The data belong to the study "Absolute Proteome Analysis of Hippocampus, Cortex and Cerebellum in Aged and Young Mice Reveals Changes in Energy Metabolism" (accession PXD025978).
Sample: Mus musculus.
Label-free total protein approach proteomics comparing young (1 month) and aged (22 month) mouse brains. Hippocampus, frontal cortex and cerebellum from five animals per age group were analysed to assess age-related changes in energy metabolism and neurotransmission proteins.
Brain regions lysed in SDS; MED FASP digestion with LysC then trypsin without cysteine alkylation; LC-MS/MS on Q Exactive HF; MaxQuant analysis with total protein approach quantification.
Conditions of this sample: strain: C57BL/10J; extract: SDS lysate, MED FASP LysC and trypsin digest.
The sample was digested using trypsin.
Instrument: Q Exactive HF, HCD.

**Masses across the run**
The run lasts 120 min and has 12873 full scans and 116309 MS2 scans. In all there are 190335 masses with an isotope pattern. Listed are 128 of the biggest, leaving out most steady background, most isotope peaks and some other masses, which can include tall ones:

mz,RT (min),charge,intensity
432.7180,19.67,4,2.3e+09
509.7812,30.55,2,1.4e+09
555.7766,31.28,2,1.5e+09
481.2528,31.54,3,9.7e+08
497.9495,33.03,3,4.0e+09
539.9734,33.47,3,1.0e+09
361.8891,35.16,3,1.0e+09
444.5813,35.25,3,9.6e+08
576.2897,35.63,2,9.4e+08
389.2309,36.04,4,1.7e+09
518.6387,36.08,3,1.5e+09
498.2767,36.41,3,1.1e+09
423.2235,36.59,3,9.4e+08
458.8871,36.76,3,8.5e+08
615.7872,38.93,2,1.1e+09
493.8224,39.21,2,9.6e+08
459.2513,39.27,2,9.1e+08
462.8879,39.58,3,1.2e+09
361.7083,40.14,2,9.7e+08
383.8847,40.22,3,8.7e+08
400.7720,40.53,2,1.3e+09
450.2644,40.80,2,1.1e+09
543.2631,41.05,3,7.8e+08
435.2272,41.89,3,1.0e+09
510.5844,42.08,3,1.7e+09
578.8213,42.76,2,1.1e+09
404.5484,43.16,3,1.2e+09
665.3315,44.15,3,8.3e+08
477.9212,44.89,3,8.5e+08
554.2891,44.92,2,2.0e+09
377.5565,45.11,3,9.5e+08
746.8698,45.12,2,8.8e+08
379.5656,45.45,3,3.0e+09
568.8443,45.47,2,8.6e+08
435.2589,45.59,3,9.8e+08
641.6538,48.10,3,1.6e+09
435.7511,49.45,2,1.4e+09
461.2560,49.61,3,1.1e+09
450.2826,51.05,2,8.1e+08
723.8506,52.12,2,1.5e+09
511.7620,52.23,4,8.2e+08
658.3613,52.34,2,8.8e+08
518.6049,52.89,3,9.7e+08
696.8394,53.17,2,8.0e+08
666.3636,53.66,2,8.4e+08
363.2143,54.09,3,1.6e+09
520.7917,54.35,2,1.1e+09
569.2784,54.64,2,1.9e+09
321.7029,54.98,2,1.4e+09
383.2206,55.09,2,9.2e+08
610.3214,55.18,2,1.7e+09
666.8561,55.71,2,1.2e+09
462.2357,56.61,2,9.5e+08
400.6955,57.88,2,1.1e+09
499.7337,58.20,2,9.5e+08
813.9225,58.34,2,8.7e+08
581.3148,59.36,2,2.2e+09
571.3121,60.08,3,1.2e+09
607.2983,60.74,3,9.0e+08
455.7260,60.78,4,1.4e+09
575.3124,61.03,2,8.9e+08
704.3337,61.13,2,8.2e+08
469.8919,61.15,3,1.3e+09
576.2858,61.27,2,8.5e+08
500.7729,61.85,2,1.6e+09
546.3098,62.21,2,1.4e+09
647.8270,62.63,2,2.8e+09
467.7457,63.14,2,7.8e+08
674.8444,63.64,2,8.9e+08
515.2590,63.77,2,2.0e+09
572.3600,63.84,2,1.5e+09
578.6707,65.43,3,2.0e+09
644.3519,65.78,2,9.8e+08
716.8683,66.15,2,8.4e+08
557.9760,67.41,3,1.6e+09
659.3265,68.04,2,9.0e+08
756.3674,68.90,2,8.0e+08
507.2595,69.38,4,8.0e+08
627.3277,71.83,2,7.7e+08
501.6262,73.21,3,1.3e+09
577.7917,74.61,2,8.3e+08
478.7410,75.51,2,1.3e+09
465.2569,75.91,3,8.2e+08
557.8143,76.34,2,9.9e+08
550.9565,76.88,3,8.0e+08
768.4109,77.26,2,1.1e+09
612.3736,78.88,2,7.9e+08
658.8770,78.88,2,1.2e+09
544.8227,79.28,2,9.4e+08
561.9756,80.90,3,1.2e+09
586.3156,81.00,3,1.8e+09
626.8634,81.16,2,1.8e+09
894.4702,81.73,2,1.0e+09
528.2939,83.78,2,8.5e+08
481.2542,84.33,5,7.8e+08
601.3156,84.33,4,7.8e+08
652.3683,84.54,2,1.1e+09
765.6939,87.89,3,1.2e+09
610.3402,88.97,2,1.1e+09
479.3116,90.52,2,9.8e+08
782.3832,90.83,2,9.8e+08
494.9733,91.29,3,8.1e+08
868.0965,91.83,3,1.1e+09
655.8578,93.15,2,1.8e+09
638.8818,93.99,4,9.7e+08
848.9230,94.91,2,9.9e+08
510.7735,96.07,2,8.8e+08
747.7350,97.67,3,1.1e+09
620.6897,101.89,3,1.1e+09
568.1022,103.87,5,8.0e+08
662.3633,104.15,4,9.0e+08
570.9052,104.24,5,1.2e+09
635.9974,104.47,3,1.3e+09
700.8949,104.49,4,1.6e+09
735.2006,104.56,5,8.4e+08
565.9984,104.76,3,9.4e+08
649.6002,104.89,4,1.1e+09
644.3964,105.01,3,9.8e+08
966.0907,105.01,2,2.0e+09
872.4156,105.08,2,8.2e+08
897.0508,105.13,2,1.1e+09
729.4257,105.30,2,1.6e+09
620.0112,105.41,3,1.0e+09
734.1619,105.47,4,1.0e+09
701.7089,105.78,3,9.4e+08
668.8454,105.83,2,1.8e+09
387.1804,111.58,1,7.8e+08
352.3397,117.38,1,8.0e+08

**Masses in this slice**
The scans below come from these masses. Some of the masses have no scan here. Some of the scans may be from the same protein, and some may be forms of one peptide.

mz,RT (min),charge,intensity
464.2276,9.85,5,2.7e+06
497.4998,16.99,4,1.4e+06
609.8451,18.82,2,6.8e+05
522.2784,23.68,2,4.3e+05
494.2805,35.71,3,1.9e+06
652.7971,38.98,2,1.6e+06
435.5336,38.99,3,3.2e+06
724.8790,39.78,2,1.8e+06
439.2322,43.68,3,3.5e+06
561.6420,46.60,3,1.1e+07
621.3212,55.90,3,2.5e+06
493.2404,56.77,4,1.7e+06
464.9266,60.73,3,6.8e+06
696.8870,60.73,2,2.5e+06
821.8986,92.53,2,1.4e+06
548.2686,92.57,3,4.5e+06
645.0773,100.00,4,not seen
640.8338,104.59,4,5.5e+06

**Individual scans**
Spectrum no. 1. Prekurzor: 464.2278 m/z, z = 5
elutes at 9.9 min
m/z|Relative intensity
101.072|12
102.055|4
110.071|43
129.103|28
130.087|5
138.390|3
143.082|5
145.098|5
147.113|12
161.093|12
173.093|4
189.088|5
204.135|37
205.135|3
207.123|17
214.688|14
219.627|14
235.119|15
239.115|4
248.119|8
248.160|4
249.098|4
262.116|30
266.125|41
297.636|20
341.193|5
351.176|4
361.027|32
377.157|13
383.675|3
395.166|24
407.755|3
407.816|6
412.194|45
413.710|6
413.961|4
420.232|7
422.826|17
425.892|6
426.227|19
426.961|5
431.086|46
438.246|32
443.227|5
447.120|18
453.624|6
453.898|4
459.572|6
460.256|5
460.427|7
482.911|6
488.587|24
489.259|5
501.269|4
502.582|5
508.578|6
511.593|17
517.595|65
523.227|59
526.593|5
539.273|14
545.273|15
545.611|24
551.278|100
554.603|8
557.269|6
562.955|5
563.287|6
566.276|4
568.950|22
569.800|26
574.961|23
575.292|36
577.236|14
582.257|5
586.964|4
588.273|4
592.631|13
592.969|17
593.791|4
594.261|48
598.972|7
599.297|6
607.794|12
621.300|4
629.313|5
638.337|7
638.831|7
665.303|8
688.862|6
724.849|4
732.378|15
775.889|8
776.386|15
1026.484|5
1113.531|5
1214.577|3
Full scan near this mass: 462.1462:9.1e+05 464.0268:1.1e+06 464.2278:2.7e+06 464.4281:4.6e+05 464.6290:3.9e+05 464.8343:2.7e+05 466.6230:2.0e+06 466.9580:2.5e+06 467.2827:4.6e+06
Possible identities:
* HQEQAATSSTHHRGGHGVPHGK isolated at M+1 | secure, 99%
Assignments: imm(Q) = 101.07, imm(E) = 102.06, imm(H) = 110.07, y1-18 = 129.10, y1-17 = 130.09, internal-AA = 143.08, internal-AT-28 = 145.10, y1 = 147.11, internal-TS-28 = 161.09, internal-AT = 173.09, internal-TS = 189.09, y2 = 204.14, internal-PH-28 = 207.12, y4^2 = 219.63, internal-PH = 235.12, internal-TH = 239.12, b2-18 = 248.12, b2-17 = 249.10, b4^2 = 262.12, b2 = 266.13, b5^2 = 297.64, y3 = 341.19, internal-GHGV = 351.18, b3-18 = 377.16, b7^2 = 383.68, b3 = 395.17, y12^3 = 425.89, y12^3 13C = 426.23, y4 = 438.25, y13^3 = 459.57, parent-18^5 = 460.43, y14^3 = 488.59, y10^2 = 501.27, y15^3 = 517.60, b4 = 523.23, y16^3 = 551.28, y11^2 = 569.80, y17^3 = 574.96, y17^3 13C = 575.29, b5-17 = 577.24, b5 = 594.26, y12^2 = 638.34, b6 = 665.30, y13^2 = 688.86, y14^2 = 732.38, y15^2 = 775.89, y15^2 13C = 776.39

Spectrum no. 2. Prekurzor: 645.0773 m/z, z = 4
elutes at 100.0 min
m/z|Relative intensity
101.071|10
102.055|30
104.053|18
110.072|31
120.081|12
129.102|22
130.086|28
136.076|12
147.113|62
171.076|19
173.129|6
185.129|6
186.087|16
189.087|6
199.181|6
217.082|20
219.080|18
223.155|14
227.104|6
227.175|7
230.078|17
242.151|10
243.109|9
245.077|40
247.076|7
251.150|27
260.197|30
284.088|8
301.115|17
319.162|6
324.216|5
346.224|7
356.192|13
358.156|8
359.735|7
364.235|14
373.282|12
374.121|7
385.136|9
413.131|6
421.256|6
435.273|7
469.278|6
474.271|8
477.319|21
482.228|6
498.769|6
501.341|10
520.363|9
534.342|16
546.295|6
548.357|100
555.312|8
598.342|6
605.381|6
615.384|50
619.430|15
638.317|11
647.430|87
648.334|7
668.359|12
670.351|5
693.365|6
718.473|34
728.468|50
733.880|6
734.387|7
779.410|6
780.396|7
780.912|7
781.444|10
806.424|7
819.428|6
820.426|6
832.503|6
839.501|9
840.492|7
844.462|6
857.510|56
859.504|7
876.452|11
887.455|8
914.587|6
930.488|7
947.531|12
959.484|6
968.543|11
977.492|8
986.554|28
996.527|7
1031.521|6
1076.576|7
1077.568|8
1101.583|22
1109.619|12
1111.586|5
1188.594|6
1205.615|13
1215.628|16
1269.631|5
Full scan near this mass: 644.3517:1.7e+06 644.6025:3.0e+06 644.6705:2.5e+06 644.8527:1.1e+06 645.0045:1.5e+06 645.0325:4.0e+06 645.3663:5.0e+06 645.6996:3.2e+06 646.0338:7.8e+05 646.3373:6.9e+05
Possible identities:
* THLRDM(ox)IILPEMVGSMVGVYN(deam)GK | favoured, 65%
* TH(ox)LRDMIILPEMVGSMVGVYN(deam)GK | outside chance, 5%
Assignments (top candidate): imm(E) = 102.06, imm(M) = 104.05, imm(H) = 110.07, y1-18 = 129.10, y1-17 = 130.09, imm(Y) = 136.08, y1 = 147.11, y3 = 319.16, y4 = 482.23, b8^2 = 498.77, b9^2 = 555.31, y6 = 638.32, b11^2 = 668.36, b12^2 = 733.88, b12^2 13C = 734.39, y21^3 = 780.40, a8 = 968.54, b8 = 996.53, b9 = 1109.62

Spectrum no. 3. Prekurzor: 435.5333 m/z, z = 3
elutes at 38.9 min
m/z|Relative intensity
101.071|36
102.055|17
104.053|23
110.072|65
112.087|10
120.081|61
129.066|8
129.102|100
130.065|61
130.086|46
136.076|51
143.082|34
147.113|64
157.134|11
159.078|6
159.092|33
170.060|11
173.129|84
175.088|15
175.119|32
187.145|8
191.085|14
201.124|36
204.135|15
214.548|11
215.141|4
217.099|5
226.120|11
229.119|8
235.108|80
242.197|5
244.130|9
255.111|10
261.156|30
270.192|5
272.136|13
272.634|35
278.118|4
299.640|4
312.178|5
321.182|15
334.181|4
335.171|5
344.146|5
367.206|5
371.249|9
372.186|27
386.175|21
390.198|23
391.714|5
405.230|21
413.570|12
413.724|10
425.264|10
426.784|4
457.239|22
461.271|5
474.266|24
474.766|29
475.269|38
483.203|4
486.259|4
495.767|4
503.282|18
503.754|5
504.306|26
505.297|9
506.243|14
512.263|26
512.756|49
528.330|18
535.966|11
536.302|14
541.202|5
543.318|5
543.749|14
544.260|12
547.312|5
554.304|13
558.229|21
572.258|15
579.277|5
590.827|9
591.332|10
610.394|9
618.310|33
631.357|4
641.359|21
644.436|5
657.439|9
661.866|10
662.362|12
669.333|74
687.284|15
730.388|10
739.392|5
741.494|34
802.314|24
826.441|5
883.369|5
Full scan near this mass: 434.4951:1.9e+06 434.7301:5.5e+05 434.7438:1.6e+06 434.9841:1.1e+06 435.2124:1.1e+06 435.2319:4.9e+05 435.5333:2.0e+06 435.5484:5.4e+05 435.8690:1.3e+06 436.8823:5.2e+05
Possible identities:
* DRNWDDIENK | secure, 99%
Assignments: imm(E) = 102.06, imm(R-17) = 112.09, y1-18 = 129.10, y1-17 = 130.09, y1 = 147.11, imm(W) = 159.09, y2-17 = 244.13, b2-17 = 255.11, y2 = 261.16, b2 = 272.14, b4-17^2 = 278.12, b5^2 = 344.15, y3-18 = 372.19, b3 = 386.18, y3 = 390.20, y4-17 = 486.26, y4 = 503.28, a4 = 544.26, b4 = 572.26, y5 = 618.31, b5 = 687.28, b6 = 802.31

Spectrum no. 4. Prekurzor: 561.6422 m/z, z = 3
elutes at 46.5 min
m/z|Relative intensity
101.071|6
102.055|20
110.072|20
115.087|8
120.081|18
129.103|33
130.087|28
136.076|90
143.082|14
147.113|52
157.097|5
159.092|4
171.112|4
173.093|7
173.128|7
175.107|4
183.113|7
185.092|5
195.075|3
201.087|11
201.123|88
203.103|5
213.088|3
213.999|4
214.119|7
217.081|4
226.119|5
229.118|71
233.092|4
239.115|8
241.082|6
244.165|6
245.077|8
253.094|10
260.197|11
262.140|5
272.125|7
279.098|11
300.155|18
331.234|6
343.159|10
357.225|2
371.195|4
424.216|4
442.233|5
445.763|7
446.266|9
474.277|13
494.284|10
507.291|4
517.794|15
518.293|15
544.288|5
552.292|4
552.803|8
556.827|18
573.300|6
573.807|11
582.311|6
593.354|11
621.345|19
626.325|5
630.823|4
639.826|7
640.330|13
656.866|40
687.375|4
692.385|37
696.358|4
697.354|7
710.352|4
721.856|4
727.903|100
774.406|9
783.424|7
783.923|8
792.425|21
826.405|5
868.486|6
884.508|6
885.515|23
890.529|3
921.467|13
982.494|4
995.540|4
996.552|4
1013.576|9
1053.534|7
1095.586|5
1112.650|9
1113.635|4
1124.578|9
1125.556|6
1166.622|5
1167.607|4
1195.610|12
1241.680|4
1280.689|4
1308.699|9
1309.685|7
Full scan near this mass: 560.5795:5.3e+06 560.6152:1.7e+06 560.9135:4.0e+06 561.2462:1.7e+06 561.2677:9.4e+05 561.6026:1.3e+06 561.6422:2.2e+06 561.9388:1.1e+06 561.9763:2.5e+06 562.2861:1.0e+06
Possible identities:
* VEAAAEVQPRATEALK | secure, 99%
Assignments: imm(Q) = 101.07, imm(E) = 102.06, internal-AA-28 = 115.09, y1-18 = 129.10, y1-17 = 130.09, internal-AA = 143.08, y1 = 147.11, internal-AT = 173.09, internal-EA = 201.09, a2 = 201.12, internal-AAA = 214.12, internal-QP = 226.12, b2 = 229.12, y2 = 260.20, internal-EAA = 272.13, b3 = 300.16, y3 = 331.23, internal-EAAA = 343.16, b4 = 371.20, b5-18 = 424.22, b5 = 442.23, y9^2 = 507.29, y10^2 = 556.83, y11^2 = 621.35, internal-PRATEA = 626.33, y12^2 = 656.87, y13^2 = 692.39, y14^2 = 727.90, y15-18^2 = 783.42, y15-18^2 13C = 783.92, y15^2 = 792.43, y8-17 = 868.49, y8 = 885.52, y9-17 = 996.55, y9 = 1013.58, y10 = 1112.65, y11 = 1241.68

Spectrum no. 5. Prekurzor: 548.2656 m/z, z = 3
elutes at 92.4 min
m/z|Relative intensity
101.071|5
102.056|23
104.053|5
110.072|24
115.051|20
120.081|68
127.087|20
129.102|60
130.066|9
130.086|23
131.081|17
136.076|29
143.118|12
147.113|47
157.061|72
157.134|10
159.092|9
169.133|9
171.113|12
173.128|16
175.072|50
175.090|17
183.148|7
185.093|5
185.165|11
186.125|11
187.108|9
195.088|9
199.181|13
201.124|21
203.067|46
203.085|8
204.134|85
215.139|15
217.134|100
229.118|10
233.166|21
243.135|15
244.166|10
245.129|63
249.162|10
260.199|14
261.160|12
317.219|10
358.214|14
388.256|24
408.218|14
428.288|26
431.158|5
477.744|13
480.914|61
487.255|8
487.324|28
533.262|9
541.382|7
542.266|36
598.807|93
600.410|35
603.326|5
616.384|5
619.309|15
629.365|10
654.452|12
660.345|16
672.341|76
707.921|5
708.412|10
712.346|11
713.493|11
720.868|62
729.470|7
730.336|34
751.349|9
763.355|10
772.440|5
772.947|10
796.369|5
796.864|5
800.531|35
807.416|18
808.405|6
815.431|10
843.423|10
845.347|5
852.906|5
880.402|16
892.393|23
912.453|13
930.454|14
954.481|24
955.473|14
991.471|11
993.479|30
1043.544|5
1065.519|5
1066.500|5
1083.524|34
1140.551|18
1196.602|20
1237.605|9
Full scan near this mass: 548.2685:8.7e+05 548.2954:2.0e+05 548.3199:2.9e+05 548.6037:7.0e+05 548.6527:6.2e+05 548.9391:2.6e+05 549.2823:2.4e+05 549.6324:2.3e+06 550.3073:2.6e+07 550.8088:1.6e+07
Possible identities:
* SDPFLEFFRQGDGK | secure, 99%
Assignments: imm(Q) = 101.07, imm(E) = 102.06, imm(F) = 120.08, y1-18 = 129.10, y1-17 = 130.09, y1 = 147.11, a2 = 175.07, y2-18 = 186.13, y2-17 = 187.11, b2 = 203.07, y2 = 204.13, internal-PFL = 358.21, y8^2 = 477.74, y12^3 = 480.91, internal-PFLE = 487.26, y9-18^2 = 533.26, y9^2 = 542.27, y10^2 = 598.81, y6 = 660.35, y11^2 = 672.34, y12^2 = 720.87, y7 = 807.42, y8 = 954.48, y9-18 = 1065.52, y9-17 = 1066.50, y9 = 1083.52, y10 = 1196.60

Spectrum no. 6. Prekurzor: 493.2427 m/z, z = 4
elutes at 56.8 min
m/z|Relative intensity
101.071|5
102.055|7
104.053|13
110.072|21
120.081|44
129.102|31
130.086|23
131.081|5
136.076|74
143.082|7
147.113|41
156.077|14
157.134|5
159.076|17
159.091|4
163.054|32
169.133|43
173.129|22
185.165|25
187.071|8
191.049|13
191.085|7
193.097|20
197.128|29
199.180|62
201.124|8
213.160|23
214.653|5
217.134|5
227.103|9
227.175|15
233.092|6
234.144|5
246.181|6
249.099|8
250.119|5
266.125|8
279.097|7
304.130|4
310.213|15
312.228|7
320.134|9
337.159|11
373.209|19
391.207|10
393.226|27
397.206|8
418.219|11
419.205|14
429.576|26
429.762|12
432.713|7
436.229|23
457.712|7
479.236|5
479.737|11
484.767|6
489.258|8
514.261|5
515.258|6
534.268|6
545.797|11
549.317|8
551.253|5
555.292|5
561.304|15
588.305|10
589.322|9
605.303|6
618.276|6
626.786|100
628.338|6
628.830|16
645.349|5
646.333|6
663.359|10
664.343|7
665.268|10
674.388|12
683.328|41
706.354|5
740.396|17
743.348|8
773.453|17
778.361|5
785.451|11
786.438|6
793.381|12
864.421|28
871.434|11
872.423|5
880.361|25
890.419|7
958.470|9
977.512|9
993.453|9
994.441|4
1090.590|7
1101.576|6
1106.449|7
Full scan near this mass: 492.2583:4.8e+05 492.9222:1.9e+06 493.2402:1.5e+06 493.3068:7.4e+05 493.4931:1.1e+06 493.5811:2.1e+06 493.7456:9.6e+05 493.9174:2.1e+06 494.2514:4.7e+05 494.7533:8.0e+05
Possible identities:
* QHAVINYDASMDEHLVK | secure, 99%
Assignments: a1 = 101.07, imm(E) = 102.06, imm(M) = 104.05, imm(H) = 110.07, y1-18 = 129.10, y1-17 = 130.09, imm(Y) = 136.08, y1 = 147.11, y2 = 246.18, b2-17 = 249.10, b2 = 266.13, b3-17 = 320.13, b3 = 337.16, b4-18 = 418.22, b4-17 = 419.21, b4 = 436.23, y8^2 = 479.74, y9^2 = 515.26, b5 = 549.32, b6-18 = 645.35, b6-17 = 646.33, b6 = 663.36, y6 = 740.40, y7 = 871.43, y8 = 958.47
Looks chimeric with: SCPVLIASTAHYSK (3+), giving b2 = 191.05, y2 = 234.14, y3 = 397.21, y4 = 534.27, y5 = 605.30, y6 = 706.35, y7 = 793.38, y8 = 864.42, y9 = 977.51, y10 = 1090.59

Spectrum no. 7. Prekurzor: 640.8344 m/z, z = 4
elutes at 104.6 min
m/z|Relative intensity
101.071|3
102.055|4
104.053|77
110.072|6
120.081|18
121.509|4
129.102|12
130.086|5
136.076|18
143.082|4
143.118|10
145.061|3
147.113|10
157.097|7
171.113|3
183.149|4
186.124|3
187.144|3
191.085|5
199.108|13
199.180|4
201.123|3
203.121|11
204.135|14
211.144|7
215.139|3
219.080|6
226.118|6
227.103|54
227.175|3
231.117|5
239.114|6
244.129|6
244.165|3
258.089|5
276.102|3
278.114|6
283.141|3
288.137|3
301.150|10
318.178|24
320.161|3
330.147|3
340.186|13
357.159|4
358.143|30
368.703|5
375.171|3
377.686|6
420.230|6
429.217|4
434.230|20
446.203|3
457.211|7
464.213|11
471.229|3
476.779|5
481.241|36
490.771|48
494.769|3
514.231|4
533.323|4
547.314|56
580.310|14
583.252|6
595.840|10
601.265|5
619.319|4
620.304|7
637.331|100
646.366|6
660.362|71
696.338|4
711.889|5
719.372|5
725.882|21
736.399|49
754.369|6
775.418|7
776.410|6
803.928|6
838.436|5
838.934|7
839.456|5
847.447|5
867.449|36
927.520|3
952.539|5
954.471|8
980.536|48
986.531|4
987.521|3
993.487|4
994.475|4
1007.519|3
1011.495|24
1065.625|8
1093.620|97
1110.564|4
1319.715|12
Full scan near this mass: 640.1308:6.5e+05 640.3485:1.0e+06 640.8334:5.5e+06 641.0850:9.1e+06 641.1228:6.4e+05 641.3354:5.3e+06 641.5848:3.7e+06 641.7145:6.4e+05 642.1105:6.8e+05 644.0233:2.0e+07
Possible identities:
* THLRDMIILPEMVGSMVGVYNGK | secure, 99%
Assignments: imm(E) = 102.06, imm(M) = 104.05, imm(H) = 110.07, y1-18 = 129.10, y1-17 = 130.09, imm(Y) = 136.08, internal-GS = 145.06, y1 = 147.11, internal-VG = 157.10, internal-LP-28 = 183.15, y2-18 = 186.12, internal-SM-28 = 191.09, internal-PE-28 = 199.11, internal-II-28 = 199.18, internal-MV-28 = 203.12, y2 = 204.14, internal-LP = 211.14, internal-SM = 219.08, internal-VGS-18 = 226.12, internal-PE = 227.10, internal-II = 227.18, internal-MV = 231.12, b2 = 239.11, internal-VGS = 244.13, internal-GSM-18 = 258.09, internal-GSM = 276.10, internal-YN = 278.11, internal-MVG = 288.14, y3-17 = 301.15, y3 = 318.18, internal-GVY = 320.16, internal-LPE = 340.19, internal-PEM = 358.14, y7^2 = 368.70, internal-MVGS = 375.17, b6^2 = 377.69, b7^2 = 434.23, internal-PEMV = 457.21, y4-17 = 464.21, internal-LPEM = 471.23, y4 = 481.24, b8^2 = 490.77, internal-PEMVG = 514.23, b9^2 = 547.31, y5 = 580.31, b10^2 = 595.84, internal-PEMVGS = 601.27, y6-17 = 620.30, y6 = 637.33, b11^2 = 660.36, y7-17 = 719.37, b12^2 = 725.88, y7 = 736.40, b6 = 754.37, b13^2 = 775.42, b14^2 = 803.93, b15-18^2 = 838.44, b15-17^2 = 838.93, a7 = 839.46, b15^2 = 847.45, b7 = 867.45, a8 = 952.54, y9 = 954.47, b8 = 980.54, y10-18 = 993.49, y10-17 = 994.48, y10 = 1011.50, a9 = 1065.63, b9 = 1093.62, y11 = 1110.56, b11 = 1319.72

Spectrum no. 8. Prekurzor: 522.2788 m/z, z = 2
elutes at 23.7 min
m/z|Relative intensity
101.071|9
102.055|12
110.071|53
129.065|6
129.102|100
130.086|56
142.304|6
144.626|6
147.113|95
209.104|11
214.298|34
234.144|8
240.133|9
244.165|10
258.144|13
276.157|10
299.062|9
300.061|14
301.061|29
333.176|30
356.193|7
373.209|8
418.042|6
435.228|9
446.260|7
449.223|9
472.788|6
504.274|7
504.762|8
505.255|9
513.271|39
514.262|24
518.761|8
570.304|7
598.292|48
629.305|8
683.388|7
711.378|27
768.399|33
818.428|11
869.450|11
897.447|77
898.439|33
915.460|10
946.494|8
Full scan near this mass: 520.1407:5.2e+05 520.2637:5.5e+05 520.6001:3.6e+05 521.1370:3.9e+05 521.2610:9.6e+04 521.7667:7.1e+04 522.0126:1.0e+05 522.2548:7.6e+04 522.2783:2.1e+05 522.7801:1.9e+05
Possible identities:
* PQRSEIGEK | secure, 99%
Assignments: imm(Q) = 101.07, imm(E) = 102.06, y1-18 = 129.10, y1-17 = 130.09, y1 = 147.11, y2-18 = 258.14, y2 = 276.16, y3 = 333.18, b6^2 = 356.19, y4 = 446.26, b8^2 = 449.22, parent-18^2 = 513.27, b5 = 598.29, b6 = 711.38, b7 = 768.40, y7 = 818.43, a8 = 869.45, b8 = 897.45, y8 = 946.49

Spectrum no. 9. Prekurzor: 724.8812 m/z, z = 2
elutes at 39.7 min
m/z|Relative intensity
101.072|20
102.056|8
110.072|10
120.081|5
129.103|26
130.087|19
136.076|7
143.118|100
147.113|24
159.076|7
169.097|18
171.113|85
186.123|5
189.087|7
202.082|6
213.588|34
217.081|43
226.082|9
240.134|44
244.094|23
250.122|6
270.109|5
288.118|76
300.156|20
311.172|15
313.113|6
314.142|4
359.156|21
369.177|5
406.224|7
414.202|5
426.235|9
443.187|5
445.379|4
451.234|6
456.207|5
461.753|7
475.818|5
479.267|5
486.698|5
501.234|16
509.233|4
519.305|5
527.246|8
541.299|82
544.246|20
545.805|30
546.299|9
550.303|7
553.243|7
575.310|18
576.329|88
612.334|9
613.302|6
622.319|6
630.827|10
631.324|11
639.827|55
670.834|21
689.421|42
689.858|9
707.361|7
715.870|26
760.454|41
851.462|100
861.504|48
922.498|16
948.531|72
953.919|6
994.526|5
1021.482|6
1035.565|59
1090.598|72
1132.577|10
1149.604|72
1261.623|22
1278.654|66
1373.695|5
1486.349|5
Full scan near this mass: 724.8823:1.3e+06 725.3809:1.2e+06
Possible identities:
* AVENSSTAIGIRCK | secure, 99%
Assignments: imm(E) = 102.06, y1-18 = 129.10, y1-17 = 130.09, a2 = 143.12, y1 = 147.11, b2 = 171.11, internal-ST = 189.09, internal-NS = 202.08, internal-EN-18 = 226.08, internal-EN = 244.09, y2 = 250.12, b3 = 300.16, y3 = 406.22, b4 = 414.20, b5 = 501.23, y4 = 519.31, y11^2 = 575.31, y5 = 576.33, y12-18^2 = 630.83, y12-17^2 = 631.32, y12^2 = 639.83, y6 = 689.42, parent-18^2 = 715.87, y7 = 760.45, y8 = 861.50, y9 = 948.53, y10 = 1035.57, y11-17 = 1132.58, y11 = 1149.60, y12-17 = 1261.62, y12 = 1278.65

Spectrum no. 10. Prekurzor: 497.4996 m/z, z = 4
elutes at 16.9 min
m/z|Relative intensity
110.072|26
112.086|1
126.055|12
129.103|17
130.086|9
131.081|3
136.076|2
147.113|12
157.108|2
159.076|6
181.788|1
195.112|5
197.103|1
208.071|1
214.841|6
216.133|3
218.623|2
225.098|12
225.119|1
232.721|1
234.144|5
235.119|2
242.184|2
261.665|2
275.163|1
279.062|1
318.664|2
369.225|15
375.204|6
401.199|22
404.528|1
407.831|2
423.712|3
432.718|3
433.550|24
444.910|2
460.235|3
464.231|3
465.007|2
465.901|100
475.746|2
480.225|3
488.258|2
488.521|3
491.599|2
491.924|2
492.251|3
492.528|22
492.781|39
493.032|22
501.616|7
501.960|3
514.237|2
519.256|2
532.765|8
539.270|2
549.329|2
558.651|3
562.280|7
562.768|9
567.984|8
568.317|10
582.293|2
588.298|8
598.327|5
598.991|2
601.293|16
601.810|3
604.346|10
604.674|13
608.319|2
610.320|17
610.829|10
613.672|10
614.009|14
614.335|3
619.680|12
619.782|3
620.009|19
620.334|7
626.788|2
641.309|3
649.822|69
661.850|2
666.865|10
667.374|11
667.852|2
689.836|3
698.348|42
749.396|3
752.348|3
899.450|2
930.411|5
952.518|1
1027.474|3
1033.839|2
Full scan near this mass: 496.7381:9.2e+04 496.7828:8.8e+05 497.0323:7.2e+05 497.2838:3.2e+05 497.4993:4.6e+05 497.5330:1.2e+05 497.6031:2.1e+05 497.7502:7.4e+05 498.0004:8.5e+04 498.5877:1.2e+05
Possible identities:
* SHGRTPLTSADEHNIHSK | probable, 90%
Assignments: imm(H) = 110.07, imm(R-17) = 112.09, y1-18 = 129.10, y1-17 = 130.09, y1 = 147.11, a2 = 197.10, y2-18 = 216.13, b2 = 225.10, y2 = 234.14, b6^2 = 318.66, b7^2 = 375.20, y7-18^2 = 423.71, y7^2 = 432.72, b9-18^2 = 460.24, b5 = 539.27, b11^2 = 562.28, y16^3 = 588.30, y5 = 598.33, y11^2 = 619.78, b12^2 = 626.79, b7 = 749.40, b14^2 = 752.35

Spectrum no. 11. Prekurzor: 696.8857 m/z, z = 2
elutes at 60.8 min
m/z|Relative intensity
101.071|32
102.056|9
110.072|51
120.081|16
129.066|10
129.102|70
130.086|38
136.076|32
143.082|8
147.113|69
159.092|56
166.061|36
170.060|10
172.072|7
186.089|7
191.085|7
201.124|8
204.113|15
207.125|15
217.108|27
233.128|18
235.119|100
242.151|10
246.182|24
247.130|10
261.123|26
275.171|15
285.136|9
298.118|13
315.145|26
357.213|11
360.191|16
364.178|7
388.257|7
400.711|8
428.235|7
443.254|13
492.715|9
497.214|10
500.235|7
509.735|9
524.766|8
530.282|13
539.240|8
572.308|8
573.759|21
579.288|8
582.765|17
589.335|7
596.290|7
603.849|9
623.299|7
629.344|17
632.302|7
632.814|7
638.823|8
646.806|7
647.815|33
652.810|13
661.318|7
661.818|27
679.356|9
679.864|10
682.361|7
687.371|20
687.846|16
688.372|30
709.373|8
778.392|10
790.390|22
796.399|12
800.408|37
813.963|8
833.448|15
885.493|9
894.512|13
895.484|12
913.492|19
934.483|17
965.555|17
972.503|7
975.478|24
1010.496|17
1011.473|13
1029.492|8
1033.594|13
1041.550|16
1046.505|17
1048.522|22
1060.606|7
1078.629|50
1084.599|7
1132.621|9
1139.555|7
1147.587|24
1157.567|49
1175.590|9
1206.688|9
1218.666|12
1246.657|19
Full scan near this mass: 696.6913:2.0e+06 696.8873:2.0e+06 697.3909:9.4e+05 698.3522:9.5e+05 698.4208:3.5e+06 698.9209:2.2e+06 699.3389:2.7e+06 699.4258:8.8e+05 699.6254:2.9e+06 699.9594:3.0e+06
Possible identities:
* WQLAYRTEVVK | secure, 99%
Assignments: imm(Q) = 101.07, imm(E) = 102.06, y1-18 = 129.10, y1-17 = 130.09, imm(Y) = 136.08, y1 = 147.11, imm(W) = 159.09, y2 = 246.18, b2-17 = 298.12, b2 = 315.15, y6-18^2 = 357.21, b6-18^2 = 400.71, b3 = 428.24, b8^2 = 524.77, y10^2 = 603.85, parent-17^2 = 688.37, b6-18 = 800.41, y7 = 894.51, y8 = 965.56, b8 = 1048.52, y9-18 = 1060.61, y9 = 1078.63, b9 = 1147.59, y10 = 1206.69, a10 = 1218.67, b10 = 1246.66

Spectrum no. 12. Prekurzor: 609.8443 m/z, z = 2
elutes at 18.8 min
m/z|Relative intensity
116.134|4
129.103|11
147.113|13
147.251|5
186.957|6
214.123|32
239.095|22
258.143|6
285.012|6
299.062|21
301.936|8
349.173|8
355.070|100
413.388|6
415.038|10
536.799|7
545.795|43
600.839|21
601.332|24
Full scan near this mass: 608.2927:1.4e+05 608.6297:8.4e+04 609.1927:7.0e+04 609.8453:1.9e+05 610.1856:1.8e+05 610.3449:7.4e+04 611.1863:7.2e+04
Possible identities: no confident match

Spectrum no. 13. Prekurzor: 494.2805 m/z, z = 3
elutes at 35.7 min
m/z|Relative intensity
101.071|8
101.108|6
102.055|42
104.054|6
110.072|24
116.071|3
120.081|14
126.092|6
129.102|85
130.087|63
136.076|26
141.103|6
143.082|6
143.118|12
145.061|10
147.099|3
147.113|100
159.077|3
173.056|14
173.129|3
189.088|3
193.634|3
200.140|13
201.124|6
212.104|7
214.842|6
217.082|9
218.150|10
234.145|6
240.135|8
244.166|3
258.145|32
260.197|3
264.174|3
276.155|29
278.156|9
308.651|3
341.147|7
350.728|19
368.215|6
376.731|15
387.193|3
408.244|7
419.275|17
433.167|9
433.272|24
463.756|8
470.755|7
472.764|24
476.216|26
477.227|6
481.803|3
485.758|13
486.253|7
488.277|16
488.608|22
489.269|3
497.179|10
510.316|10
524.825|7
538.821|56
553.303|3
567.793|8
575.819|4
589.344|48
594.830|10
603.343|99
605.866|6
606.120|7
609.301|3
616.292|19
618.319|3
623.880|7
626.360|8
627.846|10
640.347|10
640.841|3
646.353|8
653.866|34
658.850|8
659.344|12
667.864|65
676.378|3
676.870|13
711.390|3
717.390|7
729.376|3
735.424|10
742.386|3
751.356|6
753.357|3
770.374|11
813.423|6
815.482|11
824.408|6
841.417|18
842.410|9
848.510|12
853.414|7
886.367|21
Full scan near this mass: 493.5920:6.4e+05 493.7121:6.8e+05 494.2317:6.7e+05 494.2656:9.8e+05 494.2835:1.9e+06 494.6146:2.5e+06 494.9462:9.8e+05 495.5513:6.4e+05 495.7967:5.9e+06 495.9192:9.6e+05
Possible identities:
* RRTLPQLPNEEK | secure, 99%
Assignments: imm(Q) = 101.07, imm(K) = 101.11, imm(E) = 102.06, y1-18 = 129.10, y1-17 = 130.09, y1 = 147.11, internal-PN = 212.10, y2-18 = 258.15, b4^2 = 264.17, y2 = 276.16, y5^2 = 308.65, internal-PNE = 341.15, b6-17^2 = 368.22, b6^2 = 376.73, b7^2 = 433.27, b8^2 = 481.80, parent-18^3 = 488.28, parent-17^3 = 488.61, b4-17 = 510.32, b9^2 = 538.82, b10-17^2 = 594.83, b10^2 = 603.34, y5 = 616.29, y11-18^2 = 653.87, b11-17^2 = 659.34, b11^2 = 667.86, y6 = 729.38, b6-17 = 735.42, b7-17 = 848.51

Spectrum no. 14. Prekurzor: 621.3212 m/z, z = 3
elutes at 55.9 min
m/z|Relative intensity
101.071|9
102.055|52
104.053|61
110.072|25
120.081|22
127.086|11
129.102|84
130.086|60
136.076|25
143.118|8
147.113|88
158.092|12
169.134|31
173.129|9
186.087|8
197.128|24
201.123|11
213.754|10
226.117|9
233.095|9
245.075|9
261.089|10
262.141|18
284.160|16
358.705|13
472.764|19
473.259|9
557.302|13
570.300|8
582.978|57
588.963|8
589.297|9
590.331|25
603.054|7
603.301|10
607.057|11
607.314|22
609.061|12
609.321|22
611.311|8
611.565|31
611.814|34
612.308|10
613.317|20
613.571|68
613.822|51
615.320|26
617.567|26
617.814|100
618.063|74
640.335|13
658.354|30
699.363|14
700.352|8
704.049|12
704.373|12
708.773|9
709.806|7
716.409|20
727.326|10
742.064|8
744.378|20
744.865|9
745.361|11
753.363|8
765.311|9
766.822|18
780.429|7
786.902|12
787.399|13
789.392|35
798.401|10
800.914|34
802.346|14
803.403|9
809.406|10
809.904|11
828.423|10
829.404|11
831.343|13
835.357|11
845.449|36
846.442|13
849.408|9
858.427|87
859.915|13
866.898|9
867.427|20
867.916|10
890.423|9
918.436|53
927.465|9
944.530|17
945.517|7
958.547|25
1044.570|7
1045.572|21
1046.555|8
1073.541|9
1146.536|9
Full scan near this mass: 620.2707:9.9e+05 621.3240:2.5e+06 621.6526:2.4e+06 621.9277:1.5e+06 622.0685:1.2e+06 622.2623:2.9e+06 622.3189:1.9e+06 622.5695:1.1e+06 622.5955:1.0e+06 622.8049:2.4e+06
Possible identities:
* DSRVVTMEVEARNLDK | secure, 99%
Assignments: imm(E) = 102.06, imm(M) = 104.05, y1-18 = 129.10, y1-17 = 130.09, y1 = 147.11, y2 = 262.14, y6^2 = 358.71, y8^2 = 472.76, b5 = 557.30, y15^3 = 582.98, parent-18^3 = 615.32, b6-18 = 640.34, b6 = 658.35, y6 = 716.41, b13^2 = 744.38, b7 = 789.39, b14^2 = 800.91, y7-17 = 828.42, y7 = 845.45, b15-18^2 = 849.41, b15^2 = 858.43, b8 = 918.44, y8 = 944.53, y9 = 1073.54, b10 = 1146.54

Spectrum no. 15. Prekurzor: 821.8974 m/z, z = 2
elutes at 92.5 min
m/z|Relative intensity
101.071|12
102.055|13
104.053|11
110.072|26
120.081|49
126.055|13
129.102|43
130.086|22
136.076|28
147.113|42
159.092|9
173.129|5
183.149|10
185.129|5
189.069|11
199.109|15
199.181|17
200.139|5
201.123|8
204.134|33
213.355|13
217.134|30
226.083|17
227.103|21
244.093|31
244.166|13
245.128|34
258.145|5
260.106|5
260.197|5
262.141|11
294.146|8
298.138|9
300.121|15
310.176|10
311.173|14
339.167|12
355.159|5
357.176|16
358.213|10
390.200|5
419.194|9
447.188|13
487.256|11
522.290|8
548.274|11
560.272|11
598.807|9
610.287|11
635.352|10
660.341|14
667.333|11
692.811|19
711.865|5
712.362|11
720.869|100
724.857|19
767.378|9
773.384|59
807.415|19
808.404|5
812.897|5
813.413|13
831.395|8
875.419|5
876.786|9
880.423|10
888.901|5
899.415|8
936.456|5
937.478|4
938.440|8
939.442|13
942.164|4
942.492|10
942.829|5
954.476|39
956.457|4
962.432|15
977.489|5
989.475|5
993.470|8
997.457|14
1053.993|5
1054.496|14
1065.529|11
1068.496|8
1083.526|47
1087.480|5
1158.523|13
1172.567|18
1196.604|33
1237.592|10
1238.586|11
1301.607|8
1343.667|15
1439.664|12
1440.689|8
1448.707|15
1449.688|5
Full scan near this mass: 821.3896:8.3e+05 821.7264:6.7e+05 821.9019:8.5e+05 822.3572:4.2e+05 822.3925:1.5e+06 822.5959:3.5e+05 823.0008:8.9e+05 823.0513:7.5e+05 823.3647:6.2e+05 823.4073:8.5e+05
Same neutral mass as scan 5, in a different charge state and at about the same time. Shared peaks include that scan's y2, y6, y7, y8, y9, y10, y10^2 and y12^2.
Possible identities:
* SDPFLEFFRQGDGK | secure, 99%
Assignments: imm(Q) = 101.07, imm(E) = 102.06, imm(F) = 120.08, y1-18 = 129.10, y1-17 = 130.09, y1 = 147.11, y2 = 204.13, b3 = 300.12, internal-PFL = 358.21, internal-FLE = 390.20, a4 = 419.19, b4 = 447.19, internal-PFLE = 487.26, b5 = 560.27, y10^2 = 598.81, y6 = 660.34, y12-18^2 = 711.87, y12-17^2 = 712.36, y12^2 = 720.87, y7 = 807.42, parent-18^2 = 812.90, y8-18 = 936.46, y8 = 954.48, y9-18 = 1065.53, y9 = 1083.53, y10 = 1196.60, y11 = 1343.67, b12 = 1439.66

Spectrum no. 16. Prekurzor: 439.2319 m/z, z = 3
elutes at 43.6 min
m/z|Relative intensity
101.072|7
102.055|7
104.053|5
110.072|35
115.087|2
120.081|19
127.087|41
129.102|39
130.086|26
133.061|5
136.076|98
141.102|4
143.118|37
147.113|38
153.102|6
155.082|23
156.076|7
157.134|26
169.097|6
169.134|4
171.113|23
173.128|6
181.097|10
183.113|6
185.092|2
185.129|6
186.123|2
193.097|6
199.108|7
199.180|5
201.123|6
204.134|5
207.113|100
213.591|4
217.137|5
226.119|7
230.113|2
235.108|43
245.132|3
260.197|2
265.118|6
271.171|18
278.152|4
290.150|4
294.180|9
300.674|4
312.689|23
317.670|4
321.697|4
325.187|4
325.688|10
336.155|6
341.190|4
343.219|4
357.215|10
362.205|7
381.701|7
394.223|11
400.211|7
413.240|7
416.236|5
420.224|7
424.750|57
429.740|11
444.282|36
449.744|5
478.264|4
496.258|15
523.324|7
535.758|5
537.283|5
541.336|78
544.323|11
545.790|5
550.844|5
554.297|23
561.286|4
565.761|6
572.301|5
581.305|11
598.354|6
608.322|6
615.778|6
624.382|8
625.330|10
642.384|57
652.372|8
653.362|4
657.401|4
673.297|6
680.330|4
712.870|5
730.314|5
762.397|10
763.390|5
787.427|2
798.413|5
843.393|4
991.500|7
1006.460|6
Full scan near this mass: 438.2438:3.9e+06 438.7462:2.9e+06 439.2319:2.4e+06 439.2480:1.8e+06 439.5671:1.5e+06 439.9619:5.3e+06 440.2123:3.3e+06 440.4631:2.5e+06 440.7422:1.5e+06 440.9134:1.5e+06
Possible identities: unassigned

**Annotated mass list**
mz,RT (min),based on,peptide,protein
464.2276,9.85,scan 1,HQEQAATSSTHHRGGHGVPHGK isolated at M+1,Cep170
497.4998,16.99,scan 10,SHGRTPLTSADEHNIHSK,Cep170
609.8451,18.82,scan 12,unassigned,-
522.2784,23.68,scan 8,PQRSEIGEK,Cep170
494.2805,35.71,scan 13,RRTLPQLPNEEK,Cep170
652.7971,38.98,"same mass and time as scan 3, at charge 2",DRNWDDIENK,Cep170
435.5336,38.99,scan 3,DRNWDDIENK,Cep170
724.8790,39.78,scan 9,AVENSSTAIGIRCK,Psma3
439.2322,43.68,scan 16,unassigned,-
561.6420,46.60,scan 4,VEAAAEVQPRATEALK,Cep170
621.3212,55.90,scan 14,DSRVVTMEVEARNLDK,Cpne1
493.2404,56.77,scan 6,QHAVINYDASMDEHLVK,Cep170
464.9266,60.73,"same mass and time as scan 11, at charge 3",WQLAYRTEVVK,Cpne1
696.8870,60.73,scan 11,WQLAYRTEVVK,Cpne1
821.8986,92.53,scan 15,SDPFLEFFRQGDGK,Cpne1
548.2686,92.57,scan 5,SDPFLEFFRQGDGK,Cpne1
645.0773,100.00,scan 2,THLRDM(ox)IILPEMVGSMVGVYN(deam)GK (uncertain),"Rps15, if the peptide is right"
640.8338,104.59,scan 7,THLRDMIILPEMVGSMVGVYNGK,Rps15

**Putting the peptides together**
- Scans 1, 3, 4, 6, 8, 10 and 13: 7 peptides of Centrosomal protein of 170 kDa (Cep170, Q6A065). These scans cover residues 42-58, 143-158, 416-437, 637-648, 659-667, 1040-1057 and 1447-1456 of its 1588 residues.
- Scans 5, 11, 14 and 15: 3 peptides of Copine-1 (Cpne1, Q8C166). These scans cover residues 135-150 and 157-181 of its 536 residues.